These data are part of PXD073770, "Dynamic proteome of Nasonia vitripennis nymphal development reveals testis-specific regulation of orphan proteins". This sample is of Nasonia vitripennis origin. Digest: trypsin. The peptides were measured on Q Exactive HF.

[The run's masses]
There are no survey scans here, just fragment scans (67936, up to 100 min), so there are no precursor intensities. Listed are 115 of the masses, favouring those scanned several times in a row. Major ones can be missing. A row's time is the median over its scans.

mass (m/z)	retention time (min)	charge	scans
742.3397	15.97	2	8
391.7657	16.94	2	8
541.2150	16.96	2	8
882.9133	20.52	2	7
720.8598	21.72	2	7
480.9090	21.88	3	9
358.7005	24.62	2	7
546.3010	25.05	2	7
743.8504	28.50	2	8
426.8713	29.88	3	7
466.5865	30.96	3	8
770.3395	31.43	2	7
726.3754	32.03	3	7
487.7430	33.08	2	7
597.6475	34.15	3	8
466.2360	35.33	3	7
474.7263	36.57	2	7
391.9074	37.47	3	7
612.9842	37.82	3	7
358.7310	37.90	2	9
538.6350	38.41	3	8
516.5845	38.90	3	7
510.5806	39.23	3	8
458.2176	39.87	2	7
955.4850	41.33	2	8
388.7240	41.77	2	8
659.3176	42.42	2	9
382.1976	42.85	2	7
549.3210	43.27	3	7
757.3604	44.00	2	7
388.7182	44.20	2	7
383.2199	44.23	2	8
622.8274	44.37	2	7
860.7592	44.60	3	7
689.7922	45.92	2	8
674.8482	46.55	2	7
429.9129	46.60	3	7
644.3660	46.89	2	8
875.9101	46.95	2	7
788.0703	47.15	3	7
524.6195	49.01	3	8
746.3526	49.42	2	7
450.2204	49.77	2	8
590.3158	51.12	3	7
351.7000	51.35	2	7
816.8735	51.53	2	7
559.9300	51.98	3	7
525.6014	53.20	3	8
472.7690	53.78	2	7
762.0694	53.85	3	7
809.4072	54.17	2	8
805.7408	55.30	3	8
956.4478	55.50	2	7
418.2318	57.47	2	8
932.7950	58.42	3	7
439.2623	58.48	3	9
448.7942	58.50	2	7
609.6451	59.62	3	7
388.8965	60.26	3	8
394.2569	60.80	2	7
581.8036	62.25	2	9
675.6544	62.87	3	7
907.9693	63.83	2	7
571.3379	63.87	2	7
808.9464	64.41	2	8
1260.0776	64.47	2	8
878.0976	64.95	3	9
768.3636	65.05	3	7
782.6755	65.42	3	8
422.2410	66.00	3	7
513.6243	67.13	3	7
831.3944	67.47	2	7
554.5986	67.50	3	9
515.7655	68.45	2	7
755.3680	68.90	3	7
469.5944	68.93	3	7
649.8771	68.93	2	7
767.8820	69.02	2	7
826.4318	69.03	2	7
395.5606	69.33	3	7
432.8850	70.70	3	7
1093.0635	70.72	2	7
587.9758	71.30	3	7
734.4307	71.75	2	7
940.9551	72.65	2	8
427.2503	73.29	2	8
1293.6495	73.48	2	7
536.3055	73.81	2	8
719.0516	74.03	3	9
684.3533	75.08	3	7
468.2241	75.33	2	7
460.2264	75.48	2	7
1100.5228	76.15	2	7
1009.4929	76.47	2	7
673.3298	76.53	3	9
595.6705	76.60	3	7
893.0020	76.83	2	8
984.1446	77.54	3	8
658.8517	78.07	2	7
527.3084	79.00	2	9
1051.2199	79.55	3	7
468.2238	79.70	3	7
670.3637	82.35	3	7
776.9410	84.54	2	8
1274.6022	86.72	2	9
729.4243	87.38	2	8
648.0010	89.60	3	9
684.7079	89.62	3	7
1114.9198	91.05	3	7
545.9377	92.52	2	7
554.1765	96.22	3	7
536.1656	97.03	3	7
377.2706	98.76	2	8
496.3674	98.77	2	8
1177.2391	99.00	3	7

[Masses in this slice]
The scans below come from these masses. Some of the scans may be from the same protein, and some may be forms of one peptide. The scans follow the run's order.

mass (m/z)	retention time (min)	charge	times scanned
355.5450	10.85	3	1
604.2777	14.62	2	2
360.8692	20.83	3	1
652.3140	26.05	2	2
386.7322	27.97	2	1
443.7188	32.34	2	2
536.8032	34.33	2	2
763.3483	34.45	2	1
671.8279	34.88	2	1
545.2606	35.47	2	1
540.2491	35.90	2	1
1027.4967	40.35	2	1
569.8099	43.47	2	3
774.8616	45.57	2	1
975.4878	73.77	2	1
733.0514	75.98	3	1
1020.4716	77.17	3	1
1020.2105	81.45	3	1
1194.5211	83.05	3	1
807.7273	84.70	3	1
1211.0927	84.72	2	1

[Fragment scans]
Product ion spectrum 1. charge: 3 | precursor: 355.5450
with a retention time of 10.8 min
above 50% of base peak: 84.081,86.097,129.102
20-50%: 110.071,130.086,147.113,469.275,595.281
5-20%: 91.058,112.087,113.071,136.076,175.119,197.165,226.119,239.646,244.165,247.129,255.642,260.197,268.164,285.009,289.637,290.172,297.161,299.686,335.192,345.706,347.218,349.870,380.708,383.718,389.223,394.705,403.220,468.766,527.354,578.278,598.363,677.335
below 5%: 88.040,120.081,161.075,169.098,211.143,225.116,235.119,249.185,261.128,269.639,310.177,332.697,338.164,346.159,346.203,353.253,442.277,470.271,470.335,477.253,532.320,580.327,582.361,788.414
Candidate sequences:
#1 KGNTHGPLIK (confidence 0.99)
Protein: Aldehyde dehydrogenase domain-containing protein (100117954, A0A7M7TBB3)
Peak annotations: 84.081 imm K-NH3 | 86.097 imm L/I | 110.071 imm H | 129.102 y1-H2O | 130.086 y1-NH3 | 147.113 y1 | 169.098 b2-NH3 | 260.197 y2 | 261.128 b5-NH3++ | 268.164 internal GPL | 269.639 b5++ | 289.637 b6-NH3++ | 338.164 b7-NH3++ | 349.870 precursor-NH3+++ | 394.705 b8-NH3++ | 403.220 b8++ | 468.766 y9++ | 470.335 y4 | 527.354 y5

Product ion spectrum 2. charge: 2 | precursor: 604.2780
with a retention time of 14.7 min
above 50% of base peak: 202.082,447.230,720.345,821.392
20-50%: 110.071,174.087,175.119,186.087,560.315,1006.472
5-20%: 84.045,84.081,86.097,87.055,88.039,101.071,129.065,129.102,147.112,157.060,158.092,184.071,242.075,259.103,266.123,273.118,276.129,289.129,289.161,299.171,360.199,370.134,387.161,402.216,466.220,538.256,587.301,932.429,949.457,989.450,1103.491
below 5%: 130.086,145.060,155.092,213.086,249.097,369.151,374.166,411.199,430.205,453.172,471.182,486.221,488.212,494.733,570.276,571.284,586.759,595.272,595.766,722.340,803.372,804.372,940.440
Candidate sequences:
#1 NSGQTC[Carbamidomethyl]ISANR (confidence 0.99)
Protein: Aldehyde dehydrogenase domain-containing protein (100117954, A0A7M7TBB3)
Peak annotations: 84.045 imm Q-NH3 | 86.097 imm L/I | 87.055 a1 | 101.071 imm Q | 145.060 internal SG | 158.092 y1-NH3 | 174.087 a2 | 175.119 y1 | 184.071 b2-H2O | 186.087 internal GQ | 202.082 b2 | 242.075 b3-NH3 | 259.103 b3 | 273.118 internal SGQ | 289.161 y2 | 360.199 y3 | 369.151 b4-H2O | 370.134 b4-NH3 | 374.166 internal SGQT | 387.161 b4 | 411.199 y7++ | 430.205 y4-NH3 | 447.230 y4 | 466.220 y8-H2O++ | 471.182 b5-NH3 | 488.212 b5 | 494.733 y9-H2O++ | 560.315 y5 | 595.272 precursor-H2O++ | 595.766 precursor-NH3++ | 720.345 y6 | 804.372 y7-NH3 | 821.392 y7 | 932.429 y8-NH3 | 949.457 y8 | 989.450 y9-NH3 | 1006.472 y9

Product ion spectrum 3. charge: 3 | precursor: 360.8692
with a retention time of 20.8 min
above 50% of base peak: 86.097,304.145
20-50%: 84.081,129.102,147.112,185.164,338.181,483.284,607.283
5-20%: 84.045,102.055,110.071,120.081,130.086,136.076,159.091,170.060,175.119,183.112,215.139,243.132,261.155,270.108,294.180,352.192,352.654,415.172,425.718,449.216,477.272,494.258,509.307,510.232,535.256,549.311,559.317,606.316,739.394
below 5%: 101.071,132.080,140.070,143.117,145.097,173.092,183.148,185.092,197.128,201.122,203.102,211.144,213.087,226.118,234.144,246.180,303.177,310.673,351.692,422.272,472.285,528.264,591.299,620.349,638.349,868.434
Candidate sequences:
#1 VIETESFKK (confidence 0.99)
Protein: Glucose-methanol-choline oxidoreductase N-terminal domain-containing protein (100123365, A0A7M7H2B6)
Peak annotations: 84.045 imm E-H2O | 84.081 imm K-NH3 | 86.097 imm L/I | 102.055 imm E | 120.081 imm F | 129.102 y1-H2O | 130.086 y1-NH3 | 147.112 y1 | 185.164 a2 | 310.673 y5-H2O++ | 422.272 y3 | 425.718 y7-H2O++ | 509.307 y4 | 638.349 y5 | 739.394 y6 | 868.434 y7

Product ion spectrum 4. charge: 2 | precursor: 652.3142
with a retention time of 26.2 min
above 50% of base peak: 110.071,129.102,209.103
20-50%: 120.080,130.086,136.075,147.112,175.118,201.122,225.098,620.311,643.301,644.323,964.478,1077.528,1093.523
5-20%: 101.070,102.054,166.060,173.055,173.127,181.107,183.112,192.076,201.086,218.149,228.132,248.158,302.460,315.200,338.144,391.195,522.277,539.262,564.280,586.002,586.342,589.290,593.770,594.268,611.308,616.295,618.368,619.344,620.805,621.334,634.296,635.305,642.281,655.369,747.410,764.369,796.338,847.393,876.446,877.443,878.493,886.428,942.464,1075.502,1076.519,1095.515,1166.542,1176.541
Candidate sequences:
#1 HSEELAEIM[Oxidation]TK (confidence 0.99)
Protein: Aldehyde dehydrogenase domain-containing protein (100117954, A0A7M7TBB3)
Peak annotations: 102.054 imm E | 110.071 imm H | 129.102 y1-H2O | 130.086 y1-NH3 | 147.112 y1 | 225.098 b2 | 248.158 y2 | 620.311 precursor-CH4SO++ | 643.301 precursor-H2O++ | 796.338 b7 | 1166.542 y10

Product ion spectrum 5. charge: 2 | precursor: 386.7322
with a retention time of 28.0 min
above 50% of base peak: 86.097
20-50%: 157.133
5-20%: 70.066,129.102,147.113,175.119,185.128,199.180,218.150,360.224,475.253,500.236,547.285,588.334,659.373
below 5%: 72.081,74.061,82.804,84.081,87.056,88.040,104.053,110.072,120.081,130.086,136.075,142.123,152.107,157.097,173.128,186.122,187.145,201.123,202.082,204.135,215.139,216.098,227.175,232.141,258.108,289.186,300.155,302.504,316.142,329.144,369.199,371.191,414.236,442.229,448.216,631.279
Candidate sequences:
#1 LAIDAAAK (confidence 0.99)
Protein: Aldehyde dehydrogenase domain-containing protein (100117954, A0A7M7TBB3)
Peak annotations: 84.081 imm K-NH3 | 86.097 imm L/I | 88.040 imm D | 129.102 y1-H2O | 130.086 y1-NH3 | 147.113 y1 | 157.133 a2 | 185.128 b2 | 201.123 y2-NH3 | 218.150 y2 | 258.108 internal DAA | 289.186 y3 | 300.155 internal AID | 329.144 internal DAAA | 360.224 y4 | 371.191 internal AIDA | 475.253 y5 | 588.334 y6 | 659.373 y7

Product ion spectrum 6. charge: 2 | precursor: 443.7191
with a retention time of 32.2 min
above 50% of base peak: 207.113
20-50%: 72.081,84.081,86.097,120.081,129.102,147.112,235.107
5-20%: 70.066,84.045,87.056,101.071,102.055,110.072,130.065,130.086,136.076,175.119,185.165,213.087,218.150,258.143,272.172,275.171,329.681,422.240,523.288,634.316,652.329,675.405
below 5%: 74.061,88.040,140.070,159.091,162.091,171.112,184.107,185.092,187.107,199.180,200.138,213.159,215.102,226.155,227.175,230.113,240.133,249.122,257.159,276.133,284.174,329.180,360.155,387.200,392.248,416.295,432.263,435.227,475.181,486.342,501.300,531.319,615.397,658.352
Candidate sequences:
#1 SFETFQK (confidence 0.99)
Protein: Aldehyde dehydrogenase domain-containing protein (100117954, A0A7M7TBB3)
Peak annotations: 74.061 imm T | 84.045 imm E-H2O | 84.081 imm K-NH3 | 101.071 imm Q | 102.055 imm E | 120.081 imm F | 129.102 y1-H2O | 130.086 y1-NH3 | 147.112 y1 | 207.113 a2 | 235.107 b2 | 257.159 y2-H2O | 258.143 y2-NH3 | 275.171 y2 | 422.240 y3 | 523.288 y4 | 634.316 y5-H2O | 652.329 y5

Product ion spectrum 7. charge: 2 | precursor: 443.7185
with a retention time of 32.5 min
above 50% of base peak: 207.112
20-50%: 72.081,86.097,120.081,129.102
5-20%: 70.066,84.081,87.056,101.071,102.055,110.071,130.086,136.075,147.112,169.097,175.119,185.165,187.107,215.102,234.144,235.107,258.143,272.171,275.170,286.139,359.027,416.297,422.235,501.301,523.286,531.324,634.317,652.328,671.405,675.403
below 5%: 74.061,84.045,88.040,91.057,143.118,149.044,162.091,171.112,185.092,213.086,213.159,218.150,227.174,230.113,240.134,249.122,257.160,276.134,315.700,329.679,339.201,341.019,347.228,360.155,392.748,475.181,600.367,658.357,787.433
The same precursor as scan 6 and at about the same time. The peaks in common include that scan's b2, y1, y2, y3, y4 and y5.
Candidate sequences:
#1 SFETFQK (confidence 0.99)
Protein: Aldehyde dehydrogenase domain-containing protein (100117954, A0A7M7TBB3)
Peak annotations: 74.061 imm T | 84.045 imm E-H2O | 84.081 imm K-NH3 | 101.071 imm Q | 102.055 imm E | 120.081 imm F | 129.102 y1-H2O | 130.086 y1-NH3 | 147.112 y1 | 207.112 a2 | 235.107 b2 | 257.160 y2-H2O | 258.143 y2-NH3 | 275.170 y2 | 422.235 y3 | 523.286 y4 | 634.317 y5-H2O | 652.328 y5
Probable second peptide in the scan: VDAVGPLSK (2+, m/z 443.26): 215.102 b2 | 234.144 y2 | 286.139 b3 | 347.228 y3 | 501.301 y5 | 600.367 y6 | 671.405 y7

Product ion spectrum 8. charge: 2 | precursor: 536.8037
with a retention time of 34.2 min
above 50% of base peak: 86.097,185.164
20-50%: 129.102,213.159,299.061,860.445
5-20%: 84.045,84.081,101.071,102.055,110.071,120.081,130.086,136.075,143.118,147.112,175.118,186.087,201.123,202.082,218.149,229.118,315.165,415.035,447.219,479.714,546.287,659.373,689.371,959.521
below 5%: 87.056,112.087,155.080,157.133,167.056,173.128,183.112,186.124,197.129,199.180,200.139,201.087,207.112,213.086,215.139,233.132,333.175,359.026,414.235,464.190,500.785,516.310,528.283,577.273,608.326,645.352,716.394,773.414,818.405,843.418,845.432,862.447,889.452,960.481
Candidate sequences:
#1 IVSNLVNDAK (confidence 0.99)
Protein: Aldehyde dehydrogenase domain-containing protein (100117954, A0A7M7TBB3)
Peak annotations: 84.081 imm K-NH3 | 86.097 imm L/I | 87.056 imm N | 129.102 y1-H2O | 130.086 y1-NH3 | 147.112 y1 | 185.164 a2 | 200.139 y2-H2O | 201.123 y2-NH3 | 202.082 internal SN | 213.159 b2 | 218.149 y2 | 315.165 y3-H2O | 333.175 y3 | 414.235 b4 | 447.219 y4 | 546.287 y5 | 659.373 y6 | 773.414 y7 | 843.418 y8-NH3 | 860.445 y8 | 959.521 y9

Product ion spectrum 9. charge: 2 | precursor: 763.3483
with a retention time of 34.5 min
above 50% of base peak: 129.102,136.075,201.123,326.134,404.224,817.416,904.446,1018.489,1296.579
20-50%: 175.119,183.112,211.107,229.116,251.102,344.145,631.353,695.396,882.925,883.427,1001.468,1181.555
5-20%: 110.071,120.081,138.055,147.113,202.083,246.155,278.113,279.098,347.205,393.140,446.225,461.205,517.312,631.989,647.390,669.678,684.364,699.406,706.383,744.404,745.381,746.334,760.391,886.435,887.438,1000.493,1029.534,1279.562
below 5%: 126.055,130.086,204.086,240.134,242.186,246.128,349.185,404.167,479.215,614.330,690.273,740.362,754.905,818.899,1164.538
Candidate sequences:
#1 EVDYNSGENLGTAR with an M+1 precursor (confidence 0.99)
Protein: Glucose-methanol-choline oxidoreductase N-terminal domain-containing protein (100123365, A0A7M7H2B6)
Peak annotations: 136.075 imm Y | 175.119 y1 | 201.123 a2 | 202.083 internal NS | 211.107 b2-H2O | 229.116 b2 | 246.155 y2 | 251.102 internal DY-CO | 278.113 internal YN | 279.098 internal DY | 326.134 b3-H2O | 344.145 b3 | 347.205 y3 | 393.140 internal DYN | 404.224 y4 | 517.312 y5 | 614.330 y6-NH3 | 631.353 y6 | 690.273 b6-H2O | 760.391 y7 | 817.416 y8 | 886.435 y9-H2O | 887.438 y9-H2O isotope | 904.446 y9 | 1001.468 y10-NH3 | 1018.489 y10 | 1164.538 y11-NH3 | 1181.555 y11 | 1296.579 y12

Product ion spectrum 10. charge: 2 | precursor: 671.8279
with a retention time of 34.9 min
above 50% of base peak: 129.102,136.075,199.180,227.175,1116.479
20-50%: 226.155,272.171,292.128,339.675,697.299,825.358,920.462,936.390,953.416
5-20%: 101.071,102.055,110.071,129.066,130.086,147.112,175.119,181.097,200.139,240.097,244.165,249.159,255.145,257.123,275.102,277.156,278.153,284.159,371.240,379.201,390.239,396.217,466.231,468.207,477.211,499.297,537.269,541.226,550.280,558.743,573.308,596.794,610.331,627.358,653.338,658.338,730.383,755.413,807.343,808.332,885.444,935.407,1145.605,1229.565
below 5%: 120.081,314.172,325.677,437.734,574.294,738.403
Candidate sequences:
#1 ILYQQC[Carbamidomethyl]ASTMK (confidence 0.99)
Protein: Aldehyde dehydrogenase domain-containing protein (100117954, A0A7M7TBB3)
Peak annotations: 101.071 imm Q | 129.102 y1-H2O | 130.086 y1-NH3 | 136.075 imm Y | 147.112 y1 | 199.180 a2 | 227.175 b2 | 249.159 internal LY-CO | 257.123 internal QQ | 277.156 internal LY | 278.153 y2 | 292.128 internal YQ | 379.201 y3 | 390.239 b3 | 466.231 y4 | 468.207 y8-H2O++ | 477.211 y8++ | 537.269 y5 | 558.743 y9++ | 697.299 y6 | 807.343 y7-H2O | 808.332 y7-NH3 | 825.358 y7 | 935.407 y8-H2O | 936.390 y8-NH3 | 953.416 y8 | 1116.479 y9 | 1229.565 y10

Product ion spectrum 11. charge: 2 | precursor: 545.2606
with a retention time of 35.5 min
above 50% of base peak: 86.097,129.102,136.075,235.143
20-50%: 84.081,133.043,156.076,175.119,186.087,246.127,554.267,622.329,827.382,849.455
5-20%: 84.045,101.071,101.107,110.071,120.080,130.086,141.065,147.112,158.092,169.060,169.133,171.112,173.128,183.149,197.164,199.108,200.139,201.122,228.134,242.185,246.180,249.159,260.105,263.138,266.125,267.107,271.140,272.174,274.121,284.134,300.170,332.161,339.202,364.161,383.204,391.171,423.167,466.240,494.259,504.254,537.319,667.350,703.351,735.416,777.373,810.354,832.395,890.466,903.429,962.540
Candidate sequences:
#1 YVC[Carbamidomethyl]IGNVQH (confidence 0.99)
Protein: Aldehyde dehydrogenase domain-containing protein (100117954, A0A7M7TBB3)
Peak annotations: 84.045 imm Q-NH3 | 86.097 imm L/I | 101.071 imm Q | 110.071 imm H | 133.043 imm C(cam) | 136.075 imm Y | 156.076 y1 | 171.112 internal IG | 200.139 internal VQ-CO | 228.134 internal VQ | 235.143 a2 | 246.127 internal C[Carbamidomethyl]I-CO | 260.105 internal VC[Carbamidomethyl] | 263.138 b2 | 266.125 y2-H2O | 267.107 y2-NH3 | 271.140 internal GNV | 274.121 internal C[Carbamidomethyl]I | 284.134 y2 | 383.204 y3 | 423.167 b3 | 554.267 y5 | 667.350 y6 | 810.354 y7-NH3 | 827.382 y7
Probable second peptide in the scan: KINLGVGAYR (2+, m/z 545.82): 175.119 y1 | 242.185 b2 | 466.240 y4 | 622.329 y6 | 735.416 y7 | 849.455 y8 | 962.540 y9

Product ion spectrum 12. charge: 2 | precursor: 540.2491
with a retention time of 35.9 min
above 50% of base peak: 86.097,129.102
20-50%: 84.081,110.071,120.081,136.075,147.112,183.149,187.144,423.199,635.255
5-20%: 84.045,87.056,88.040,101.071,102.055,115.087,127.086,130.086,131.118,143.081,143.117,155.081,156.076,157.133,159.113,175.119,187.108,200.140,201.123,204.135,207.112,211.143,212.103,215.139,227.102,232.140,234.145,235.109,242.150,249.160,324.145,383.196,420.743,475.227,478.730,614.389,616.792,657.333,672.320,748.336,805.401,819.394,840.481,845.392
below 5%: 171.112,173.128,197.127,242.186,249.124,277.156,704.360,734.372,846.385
Candidate sequences:
#1 FSPIC[Carbamidomethyl]GADGR (confidence 0.90)
Protein: Solute carrier organic anion transporter family member (A0A7M7QFZ9)
Peak annotations: 86.097 imm L/I | 88.040 imm D | 120.081 imm F | 175.119 y1 | 207.112 a2 | 232.140 y2 | 235.109 b2 | 423.199 y8++ | 475.227 y5 | 635.255 y6 | 748.336 y7 | 845.392 y8

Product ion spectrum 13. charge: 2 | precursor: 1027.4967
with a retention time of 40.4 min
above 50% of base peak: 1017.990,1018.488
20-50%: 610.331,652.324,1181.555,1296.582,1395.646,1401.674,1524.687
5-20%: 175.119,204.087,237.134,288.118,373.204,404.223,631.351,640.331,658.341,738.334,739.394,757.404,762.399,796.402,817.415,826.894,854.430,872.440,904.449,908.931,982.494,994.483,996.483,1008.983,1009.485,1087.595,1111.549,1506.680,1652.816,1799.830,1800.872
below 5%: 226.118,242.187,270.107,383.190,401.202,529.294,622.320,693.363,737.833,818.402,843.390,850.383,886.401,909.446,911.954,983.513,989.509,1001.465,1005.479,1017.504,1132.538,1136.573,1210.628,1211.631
Candidate sequences:
#1 ETGLKEVDYNSGENLGTAR with an M+1 precursor (confidence 0.99)
Protein: Glucose-methanol-choline oxidoreductase N-terminal domain-containing protein (100123365, A0A7M7H2B6)
Peak annotations: 175.119 y1 | 242.187 internal LK | 270.107 b3-H2O | 288.118 b3 | 383.190 b4-H2O | 401.202 b4 | 404.223 y4 | 529.294 b5 | 631.351 y6 | 640.331 b6-H2O | 658.341 b6 | 739.394 b7-H2O | 757.404 b7 | 817.415 y8 | 826.894 y15++ | 854.430 b8-H2O | 872.440 b8 | 904.449 y9 | 911.954 y17++ | 1001.465 y10-NH3 | 1017.990 precursor-H2O++ | 1018.488 y10 | 1181.555 y11 | 1296.582 y12 | 1395.646 y13 | 1506.680 y14-H2O | 1524.687 y14

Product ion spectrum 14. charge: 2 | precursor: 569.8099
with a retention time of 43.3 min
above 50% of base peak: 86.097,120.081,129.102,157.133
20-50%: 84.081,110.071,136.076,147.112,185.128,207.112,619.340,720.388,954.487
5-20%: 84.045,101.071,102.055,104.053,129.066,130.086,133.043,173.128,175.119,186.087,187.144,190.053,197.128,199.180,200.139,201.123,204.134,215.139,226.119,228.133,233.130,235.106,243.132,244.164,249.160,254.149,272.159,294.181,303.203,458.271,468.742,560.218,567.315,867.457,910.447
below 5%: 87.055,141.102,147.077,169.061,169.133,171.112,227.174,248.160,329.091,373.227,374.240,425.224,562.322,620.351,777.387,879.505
Candidate sequences:
#1 ALSFTGSTAVGK (confidence 0.99)
Protein: Aldehyde dehydrogenase domain-containing protein (100117954, A0A7M7TBB3)
Peak annotations: 84.081 imm K-NH3 | 86.097 imm L/I | 120.081 imm F | 129.102 y1-H2O | 130.086 y1-NH3 | 147.112 y1 | 157.133 a2 | 171.112 internal AV | 173.128 internal LS-CO | 185.128 b2 | 201.123 internal LS | 204.134 y2 | 207.112 internal SF-CO | 228.133 internal AVG | 235.106 internal SF | 244.164 a3 | 254.149 b3-H2O | 272.159 b3 | 303.203 y3 | 374.240 y4 | 425.224 y9-H2O++ | 468.742 y10-H2O++ | 562.322 y6 | 619.340 y7 | 720.388 y8 | 867.457 y9 | 954.487 y10

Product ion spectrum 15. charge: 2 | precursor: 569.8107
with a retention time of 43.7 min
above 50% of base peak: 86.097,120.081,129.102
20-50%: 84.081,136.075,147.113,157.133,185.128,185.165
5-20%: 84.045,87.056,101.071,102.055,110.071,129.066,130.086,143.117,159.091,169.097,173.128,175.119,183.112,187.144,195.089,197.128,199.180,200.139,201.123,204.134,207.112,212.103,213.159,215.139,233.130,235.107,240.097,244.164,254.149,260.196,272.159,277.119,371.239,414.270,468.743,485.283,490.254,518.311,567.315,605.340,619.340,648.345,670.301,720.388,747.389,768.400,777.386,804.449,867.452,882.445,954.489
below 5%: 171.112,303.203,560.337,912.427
Same precursor as scan 14 and at about the same time. Recurring here: scan 14's b3, y1, y2, y3, y7, y8, y9 and y10.
Candidate sequences:
#1 ALSFTGSTAVGK (confidence 0.99)
Protein: Aldehyde dehydrogenase domain-containing protein (100117954, A0A7M7TBB3)
Peak annotations: 84.081 imm K-NH3 | 86.097 imm L/I | 120.081 imm F | 129.102 y1-H2O | 130.086 y1-NH3 | 143.117 internal AV-CO | 147.113 y1 | 157.133 a2 | 171.112 internal AV | 173.128 internal LS-CO | 183.112 internal LS-H2O | 185.128 b2 | 201.123 internal LS | 204.134 y2 | 207.112 internal SF-CO | 235.107 internal SF | 244.164 a3 | 254.149 b3-H2O | 272.159 b3 | 303.203 y3 | 468.743 y10-H2O++ | 619.340 y7 | 720.388 y8 | 867.452 y9 | 954.489 y10

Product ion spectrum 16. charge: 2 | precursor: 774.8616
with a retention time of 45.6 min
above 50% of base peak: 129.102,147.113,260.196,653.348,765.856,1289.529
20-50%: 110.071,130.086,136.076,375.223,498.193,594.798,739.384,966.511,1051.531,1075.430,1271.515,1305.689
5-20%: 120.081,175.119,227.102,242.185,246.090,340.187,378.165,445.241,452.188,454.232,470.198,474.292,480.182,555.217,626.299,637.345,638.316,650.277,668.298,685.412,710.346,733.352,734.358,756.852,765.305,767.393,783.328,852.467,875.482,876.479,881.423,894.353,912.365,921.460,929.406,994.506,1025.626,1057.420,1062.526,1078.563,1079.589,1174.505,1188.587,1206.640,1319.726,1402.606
Candidate sequences:
#1 EGSSHGIDEYVDIK (confidence 0.99)
Protein: Aldehyde dehydrogenase domain-containing protein (100117954, A0A7M7TBB3)
Peak annotations: 110.071 imm H | 129.102 y1-H2O | 130.086 y1-NH3 | 136.076 imm Y | 147.113 y1 | 242.185 y2-H2O | 260.196 y2 | 375.223 y3 | 378.165 internal YVD | 470.198 a5 | 474.292 y4 | 480.182 b5-H2O | 498.193 b5 | 555.217 b6 | 594.798 y10++ | 638.316 y11++ | 668.298 b7 | 710.346 y13++ | 765.305 b8-H2O | 765.856 precursor-H2O++ | 783.328 b8 | 881.423 y7 | 894.353 b9-H2O | 912.365 b9 | 994.506 y8 | 1051.531 y9 | 1057.420 b10-H2O | 1075.430 b10 | 1174.505 b11 | 1188.587 y10 | 1271.515 b12-H2O | 1289.529 b12 | 1402.606 b13

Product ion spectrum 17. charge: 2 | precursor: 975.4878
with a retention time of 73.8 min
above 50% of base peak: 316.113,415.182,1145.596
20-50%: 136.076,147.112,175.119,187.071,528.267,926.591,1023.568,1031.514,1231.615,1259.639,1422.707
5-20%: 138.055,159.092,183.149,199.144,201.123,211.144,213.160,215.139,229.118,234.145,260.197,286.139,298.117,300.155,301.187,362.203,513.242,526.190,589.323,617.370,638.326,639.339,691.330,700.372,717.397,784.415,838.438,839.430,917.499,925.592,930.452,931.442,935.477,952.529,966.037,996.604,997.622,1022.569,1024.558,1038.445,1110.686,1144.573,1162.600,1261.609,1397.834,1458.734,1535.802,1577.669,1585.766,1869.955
Candidate sequences:
#1 DAEVLYNPMSIQQVQSK (confidence 0.99)
Protein: Uncharacterized protein (100114362, A0A7M7H0Y5)
Peak annotations: 136.076 imm Y | 147.112 y1 | 187.071 b2 | 201.123 internal SI | 213.160 internal VL | 229.118 internal EV | 234.145 y2 | 300.155 internal AEV | 316.113 b3 | 362.203 y3 | 415.182 b4 | 528.267 b5 | 691.330 b6 | 917.499 y8 | 1031.514 y9-NH3 | 1145.596 y10 | 1259.639 y11 | 1422.707 y12

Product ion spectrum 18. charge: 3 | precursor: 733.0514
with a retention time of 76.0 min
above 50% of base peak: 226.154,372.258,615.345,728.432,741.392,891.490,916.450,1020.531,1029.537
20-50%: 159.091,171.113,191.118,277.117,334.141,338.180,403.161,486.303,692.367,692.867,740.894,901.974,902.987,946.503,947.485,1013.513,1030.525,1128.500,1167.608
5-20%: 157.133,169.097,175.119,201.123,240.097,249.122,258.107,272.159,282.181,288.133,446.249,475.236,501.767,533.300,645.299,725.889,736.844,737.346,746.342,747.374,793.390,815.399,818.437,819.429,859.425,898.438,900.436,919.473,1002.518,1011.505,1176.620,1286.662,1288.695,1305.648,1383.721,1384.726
Candidate sequences: no peptide assigned
A peptide near this m/z would explain some peaks: GITWNKDTLFEYLENPKK (3+, m/z 732.72): 171.113 b2 | 272.159 b3 | 372.258 y3 | 486.303 y4 | 615.345 y5 | 728.432 y6 | 815.399 b7 | 891.490 y7 | 916.450 b8 | 1020.531 y8 | 1029.537 b9 | 1167.608 y9 | 1305.648 b11

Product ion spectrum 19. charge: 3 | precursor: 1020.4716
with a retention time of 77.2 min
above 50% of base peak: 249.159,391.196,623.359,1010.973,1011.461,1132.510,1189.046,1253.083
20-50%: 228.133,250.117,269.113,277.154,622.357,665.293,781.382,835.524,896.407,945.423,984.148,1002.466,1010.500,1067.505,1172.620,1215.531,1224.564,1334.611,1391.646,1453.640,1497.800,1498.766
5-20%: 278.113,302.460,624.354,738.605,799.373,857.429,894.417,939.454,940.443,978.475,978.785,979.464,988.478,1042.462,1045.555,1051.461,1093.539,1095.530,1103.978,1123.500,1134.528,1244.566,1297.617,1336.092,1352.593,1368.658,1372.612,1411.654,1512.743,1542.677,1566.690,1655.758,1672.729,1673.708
Candidate sequences:
#1 YLNYGAIGSVMGHEITHGFDDQGSQFSK with an M+1 precursor (confidence 0.99)
Protein: Uncharacterized protein (100114362, A0A7M7H0Y5)
Peak annotations: 228.133 internal LN | 249.159 a2 | 250.117 internal NY-CO | 277.154 b2 | 278.113 internal NY | 391.196 b3 | 665.293 b6-NH3 | 781.382 y7 | 896.407 y8 | 939.454 b9 | 945.423 y17++ | 1051.461 y19-H2O++ | 1103.978 y20++ | 1123.500 y21-H2O++ | 1132.510 y21++ | 1189.046 y22++ | 1215.531 y11 | 1224.564 y23++ | 1244.566 y24-NH3++ | 1253.083 y24++ | 1334.611 y25++ | 1352.593 y12 | 1391.646 y26++ | 1453.640 y13 | 1566.690 y14

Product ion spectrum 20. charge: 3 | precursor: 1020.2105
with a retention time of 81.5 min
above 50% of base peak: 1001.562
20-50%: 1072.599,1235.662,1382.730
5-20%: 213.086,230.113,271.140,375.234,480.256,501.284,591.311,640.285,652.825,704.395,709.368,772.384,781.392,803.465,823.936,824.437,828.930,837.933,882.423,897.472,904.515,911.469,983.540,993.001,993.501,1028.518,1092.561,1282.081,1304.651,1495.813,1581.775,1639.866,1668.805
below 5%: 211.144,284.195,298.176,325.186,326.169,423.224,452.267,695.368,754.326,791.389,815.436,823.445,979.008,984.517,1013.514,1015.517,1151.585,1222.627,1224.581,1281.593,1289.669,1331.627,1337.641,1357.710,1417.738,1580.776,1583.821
Candidate sequences:
#1 GATIHC[Carbamidomethyl]GGKPLPDIGSLFYAPTVITDVTR with an M+2 precursor (confidence 0.99)
Protein: Aldehyde dehydrogenase domain-containing protein (100117954, A0A7M7TBB3)
Peak annotations: 211.144 internal PL | 213.086 internal PD | 230.113 b3 | 298.176 internal PTV | 325.186 b4-H2O | 326.169 internal LPD | 375.234 y3 | 423.224 internal PLPD | 480.256 b5 | 501.284 y9++ | 591.311 y5 | 640.285 b6 | 652.825 b13++ | 704.395 y6 | 709.368 b14++ | 754.326 b8 | 772.384 b16-H2O++ | 781.392 b16++ | 803.465 y7 | 828.930 b17-H2O++ | 837.933 b17++ | 882.423 b9 | 904.515 y8 | 911.469 b18++ | 993.001 b19++ | 993.501 b19++ isotope | 1001.562 y9 | 1028.518 b20++ | 1072.599 y10 | 1092.561 b11 | 1235.662 y11 | 1304.651 b13 | 1357.710 y25++ | 1382.730 y12 | 1495.813 y13 | 1639.866 y15

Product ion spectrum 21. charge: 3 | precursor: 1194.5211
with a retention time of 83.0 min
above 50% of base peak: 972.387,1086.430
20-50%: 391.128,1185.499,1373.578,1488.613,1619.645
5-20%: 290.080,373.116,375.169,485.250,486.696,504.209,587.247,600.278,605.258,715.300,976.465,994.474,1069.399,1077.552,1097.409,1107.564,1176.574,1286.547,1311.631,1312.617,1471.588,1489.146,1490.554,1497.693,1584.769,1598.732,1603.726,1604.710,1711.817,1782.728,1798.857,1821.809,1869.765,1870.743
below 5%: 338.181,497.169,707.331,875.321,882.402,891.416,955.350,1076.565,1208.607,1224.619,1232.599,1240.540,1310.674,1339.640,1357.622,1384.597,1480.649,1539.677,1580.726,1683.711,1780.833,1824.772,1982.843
Candidate sequences:
#1 TIC[Carbamidomethyl]ETPGC[Carbamidomethyl]IHAASSILSYMDSTVNPC[Carbamidomethyl]DDFYR with an M+1 precursor (confidence 0.90)
Protein: Membrane metallo-endopeptidase-like 1 (A0A7M7H6E2)
Peak annotations: 290.080 internal C[Carbamidomethyl]E | 338.181 y2 | 373.116 internal PC[Carbamidomethyl]D | 375.169 b3 | 391.128 internal C[Carbamidomethyl]ET | 485.250 y3 | 486.696 y7++ | 497.169 internal SYMD | 504.209 b4 | 587.247 b5-H2O | 600.278 y4 | 605.258 b5 | 715.300 y5 | 875.321 y6 | 955.350 y7-NH3 | 972.387 y7 | 1069.399 y8-NH3 | 1086.430 y8 | 1185.499 y9 | 1240.540 b11 | 1286.547 y10 | 1373.578 y11 | 1471.588 y12-NH3 | 1488.613 y12 | 1580.726 b15-H2O | 1598.732 b15 | 1619.645 y13 | 1683.711 y29++ | 1711.817 b16 | 1780.833 b17-H2O | 1782.728 y14 | 1798.857 b17 | 1869.765 y15 | 1982.843 y16

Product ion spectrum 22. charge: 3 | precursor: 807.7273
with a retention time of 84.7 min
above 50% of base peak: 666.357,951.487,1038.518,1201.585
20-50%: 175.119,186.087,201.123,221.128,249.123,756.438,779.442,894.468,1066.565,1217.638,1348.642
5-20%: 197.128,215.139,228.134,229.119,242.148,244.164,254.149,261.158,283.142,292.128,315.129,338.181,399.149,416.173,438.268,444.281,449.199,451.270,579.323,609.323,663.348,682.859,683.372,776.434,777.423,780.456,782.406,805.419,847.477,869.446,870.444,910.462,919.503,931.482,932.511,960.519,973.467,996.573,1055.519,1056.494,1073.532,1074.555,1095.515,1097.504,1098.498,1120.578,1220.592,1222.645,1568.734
Candidate sequences:
#1 ANETPVGLAGYFYSGDISQIYR (confidence 0.99)
Protein: Aldehyde dehydrogenase domain-containing protein (100117954, A0A7M7TBB3)
Peak annotations: 175.119 y1 | 186.087 b2 | 197.128 internal PV | 201.123 internal IS | 229.119 internal DI | 242.148 internal QI | 254.149 internal PVG | 292.128 internal AGY | 315.129 b3 | 338.181 y2 | 399.149 b4-NH3 | 416.173 b4 | 438.268 internal PVGLA | 451.270 y3 | 579.323 y4 | 666.357 y5 | 779.442 y6 | 782.406 b8 | 894.468 y7 | 910.462 b10 | 951.487 y8 | 1038.518 y9 | 1055.519 b11-H2O | 1056.494 b11-NH3 | 1073.532 b11 | 1201.585 y10 | 1220.592 b12 | 1348.642 y11 | 1568.734 y13

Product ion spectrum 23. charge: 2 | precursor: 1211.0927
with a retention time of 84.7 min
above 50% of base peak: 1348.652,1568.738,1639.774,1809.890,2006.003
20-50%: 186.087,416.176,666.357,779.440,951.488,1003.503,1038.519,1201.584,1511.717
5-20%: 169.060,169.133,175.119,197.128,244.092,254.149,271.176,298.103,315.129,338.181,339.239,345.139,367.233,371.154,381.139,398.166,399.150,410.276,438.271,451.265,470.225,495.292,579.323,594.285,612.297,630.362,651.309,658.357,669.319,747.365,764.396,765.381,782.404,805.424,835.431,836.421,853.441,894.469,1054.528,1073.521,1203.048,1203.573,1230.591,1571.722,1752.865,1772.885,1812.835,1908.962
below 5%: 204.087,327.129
The same neutral mass as scan 22, in a different charge state and at about the same time. Shared peaks include that scan's y5, y6, y7, y8, y9, y10, y11 and y13.
Candidate sequences:
#1 ANETPVGLAGYFYSGDISQIYR (confidence 0.99)
Protein: Aldehyde dehydrogenase domain-containing protein (100117954, A0A7M7TBB3)
Peak annotations: 169.060 b2-NH3 | 169.133 internal PV-CO | 175.119 y1 | 186.087 b2 | 197.128 internal PV | 244.092 internal NE | 254.149 internal PVG | 298.103 b3-NH3 | 315.129 b3 | 327.129 internal NET-H2O | 338.181 y2 | 345.139 internal NET | 367.233 internal PVGL | 398.166 b4-H2O | 399.150 b4-NH3 | 416.176 b4 | 438.271 internal PVGLA | 451.265 y3 | 495.292 internal PVGLAG | 579.323 y4 | 594.285 b6-H2O | 612.297 b6 | 651.309 b7-H2O | 666.357 y5 | 669.319 b7 | 764.396 b8-H2O | 765.381 b8-NH3 | 779.440 y6 | 782.404 b8 | 835.431 b9-H2O | 836.421 b9-NH3 | 853.441 b9 | 894.469 y7 | 951.488 y8 | 1003.503 y18++ | 1038.519 y9 | 1073.521 b11 | 1201.584 y10 | 1203.573 b12-NH3 | 1348.652 y11 | 1511.717 y12 | 1568.738 y13 | 1639.774 y14 | 1752.865 y15 | 1809.890 y16 | 1908.962 y17 | 2006.003 y18

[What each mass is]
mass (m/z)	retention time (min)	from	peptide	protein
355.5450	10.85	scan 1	KGNTHGPLIK	Aldehyde dehydrogenase domain-containing protein (A0A7M7TBB3)
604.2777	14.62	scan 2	NSGQTC[Carbamidomethyl]ISANR	Aldehyde dehydrogenase domain-containing protein (A0A7M7TBB3)
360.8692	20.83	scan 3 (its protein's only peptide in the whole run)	VIETESFKK	Glucose-methanol-choline oxidoreductase N-terminal domain-containing protein (A0A7M7H2B6) (rests on one peptide)
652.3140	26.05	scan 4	HSEELAEIM[Oxidation]TK	Aldehyde dehydrogenase domain-containing protein (A0A7M7TBB3)
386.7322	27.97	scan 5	LAIDAAAK	Aldehyde dehydrogenase domain-containing protein (A0A7M7TBB3)
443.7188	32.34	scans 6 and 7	SFETFQK	Aldehyde dehydrogenase domain-containing protein (A0A7M7TBB3)
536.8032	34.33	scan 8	IVSNLVNDAK	Aldehyde dehydrogenase domain-containing protein (A0A7M7TBB3)
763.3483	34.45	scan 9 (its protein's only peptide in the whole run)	EVDYNSGENLGTAR with an M+1 precursor	Glucose-methanol-choline oxidoreductase N-terminal domain-containing protein (A0A7M7H2B6) (rests on one peptide)
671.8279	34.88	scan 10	ILYQQC[Carbamidomethyl]ASTMK	Aldehyde dehydrogenase domain-containing protein (A0A7M7TBB3)
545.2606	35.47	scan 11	YVC[Carbamidomethyl]IGNVQH	Aldehyde dehydrogenase domain-containing protein (A0A7M7TBB3)
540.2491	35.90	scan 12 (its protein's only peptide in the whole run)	FSPIC[Carbamidomethyl]GADGR	Solute carrier organic anion transporter family member (A0A7M7QFZ9) (rests on one peptide)
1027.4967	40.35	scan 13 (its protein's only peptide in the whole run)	ETGLKEVDYNSGENLGTAR with an M+1 precursor	Glucose-methanol-choline oxidoreductase N-terminal domain-containing protein (A0A7M7H2B6) (rests on one peptide)
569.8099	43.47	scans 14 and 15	ALSFTGSTAVGK	Aldehyde dehydrogenase domain-containing protein (A0A7M7TBB3)
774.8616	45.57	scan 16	EGSSHGIDEYVDIK	Aldehyde dehydrogenase domain-containing protein (A0A7M7TBB3)
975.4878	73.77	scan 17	DAEVLYNPMSIQQVQSK	Uncharacterized protein (A0A7M7H0Y5)
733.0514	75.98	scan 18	unknown	-
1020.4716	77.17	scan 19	YLNYGAIGSVMGHEITHGFDDQGSQFSK with an M+1 precursor	Uncharacterized protein (A0A7M7H0Y5)
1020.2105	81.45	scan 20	GATIHC[Carbamidomethyl]GGKPLPDIGSLFYAPTVITDVTR with an M+2 precursor	Aldehyde dehydrogenase domain-containing protein (A0A7M7TBB3)
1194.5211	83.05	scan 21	TIC[Carbamidomethyl]ETPGC[Carbamidomethyl]IHAASSILSYMDSTVNPC[Carbamidomethyl]DDFYR with an M+1 precursor	Membrane metallo-endopeptidase-like 1 (A0A7M7H6E2)
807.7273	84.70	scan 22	ANETPVGLAGYFYSGDISQIYR	Aldehyde dehydrogenase domain-containing protein (A0A7M7TBB3)
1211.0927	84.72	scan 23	ANETPVGLAGYFYSGDISQIYR	Aldehyde dehydrogenase domain-containing protein (A0A7M7TBB3)

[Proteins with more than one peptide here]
- Scans 1, 2, 4, 5, 6, 7, 8, 10, 11, 14, 15, 16, 20, 22 and 23: 12 peptides of Aldehyde dehydrogenase domain-containing protein (100117954, A0A7M7TBB3). These scans cover residues 69-83, 103-113, 248-270, 304-314, 345-354, 360-369, 372-400, 429-450 and 485-507 of its 507 residues.
- Scans 3, 9 and 13: 3 peptides of Glucose-methanol-choline oxidoreductase N-terminal domain-containing protein (100123365, A0A7M7H2B6). These scans cover residues 218-236 and 495-503 of its 610 residues.
- Scans 17 and 19: 2 peptides of Uncharacterized protein (100114362, A0A7M7H0Y5). These scans cover residues 275-291 and 546-573 of its 723 residues.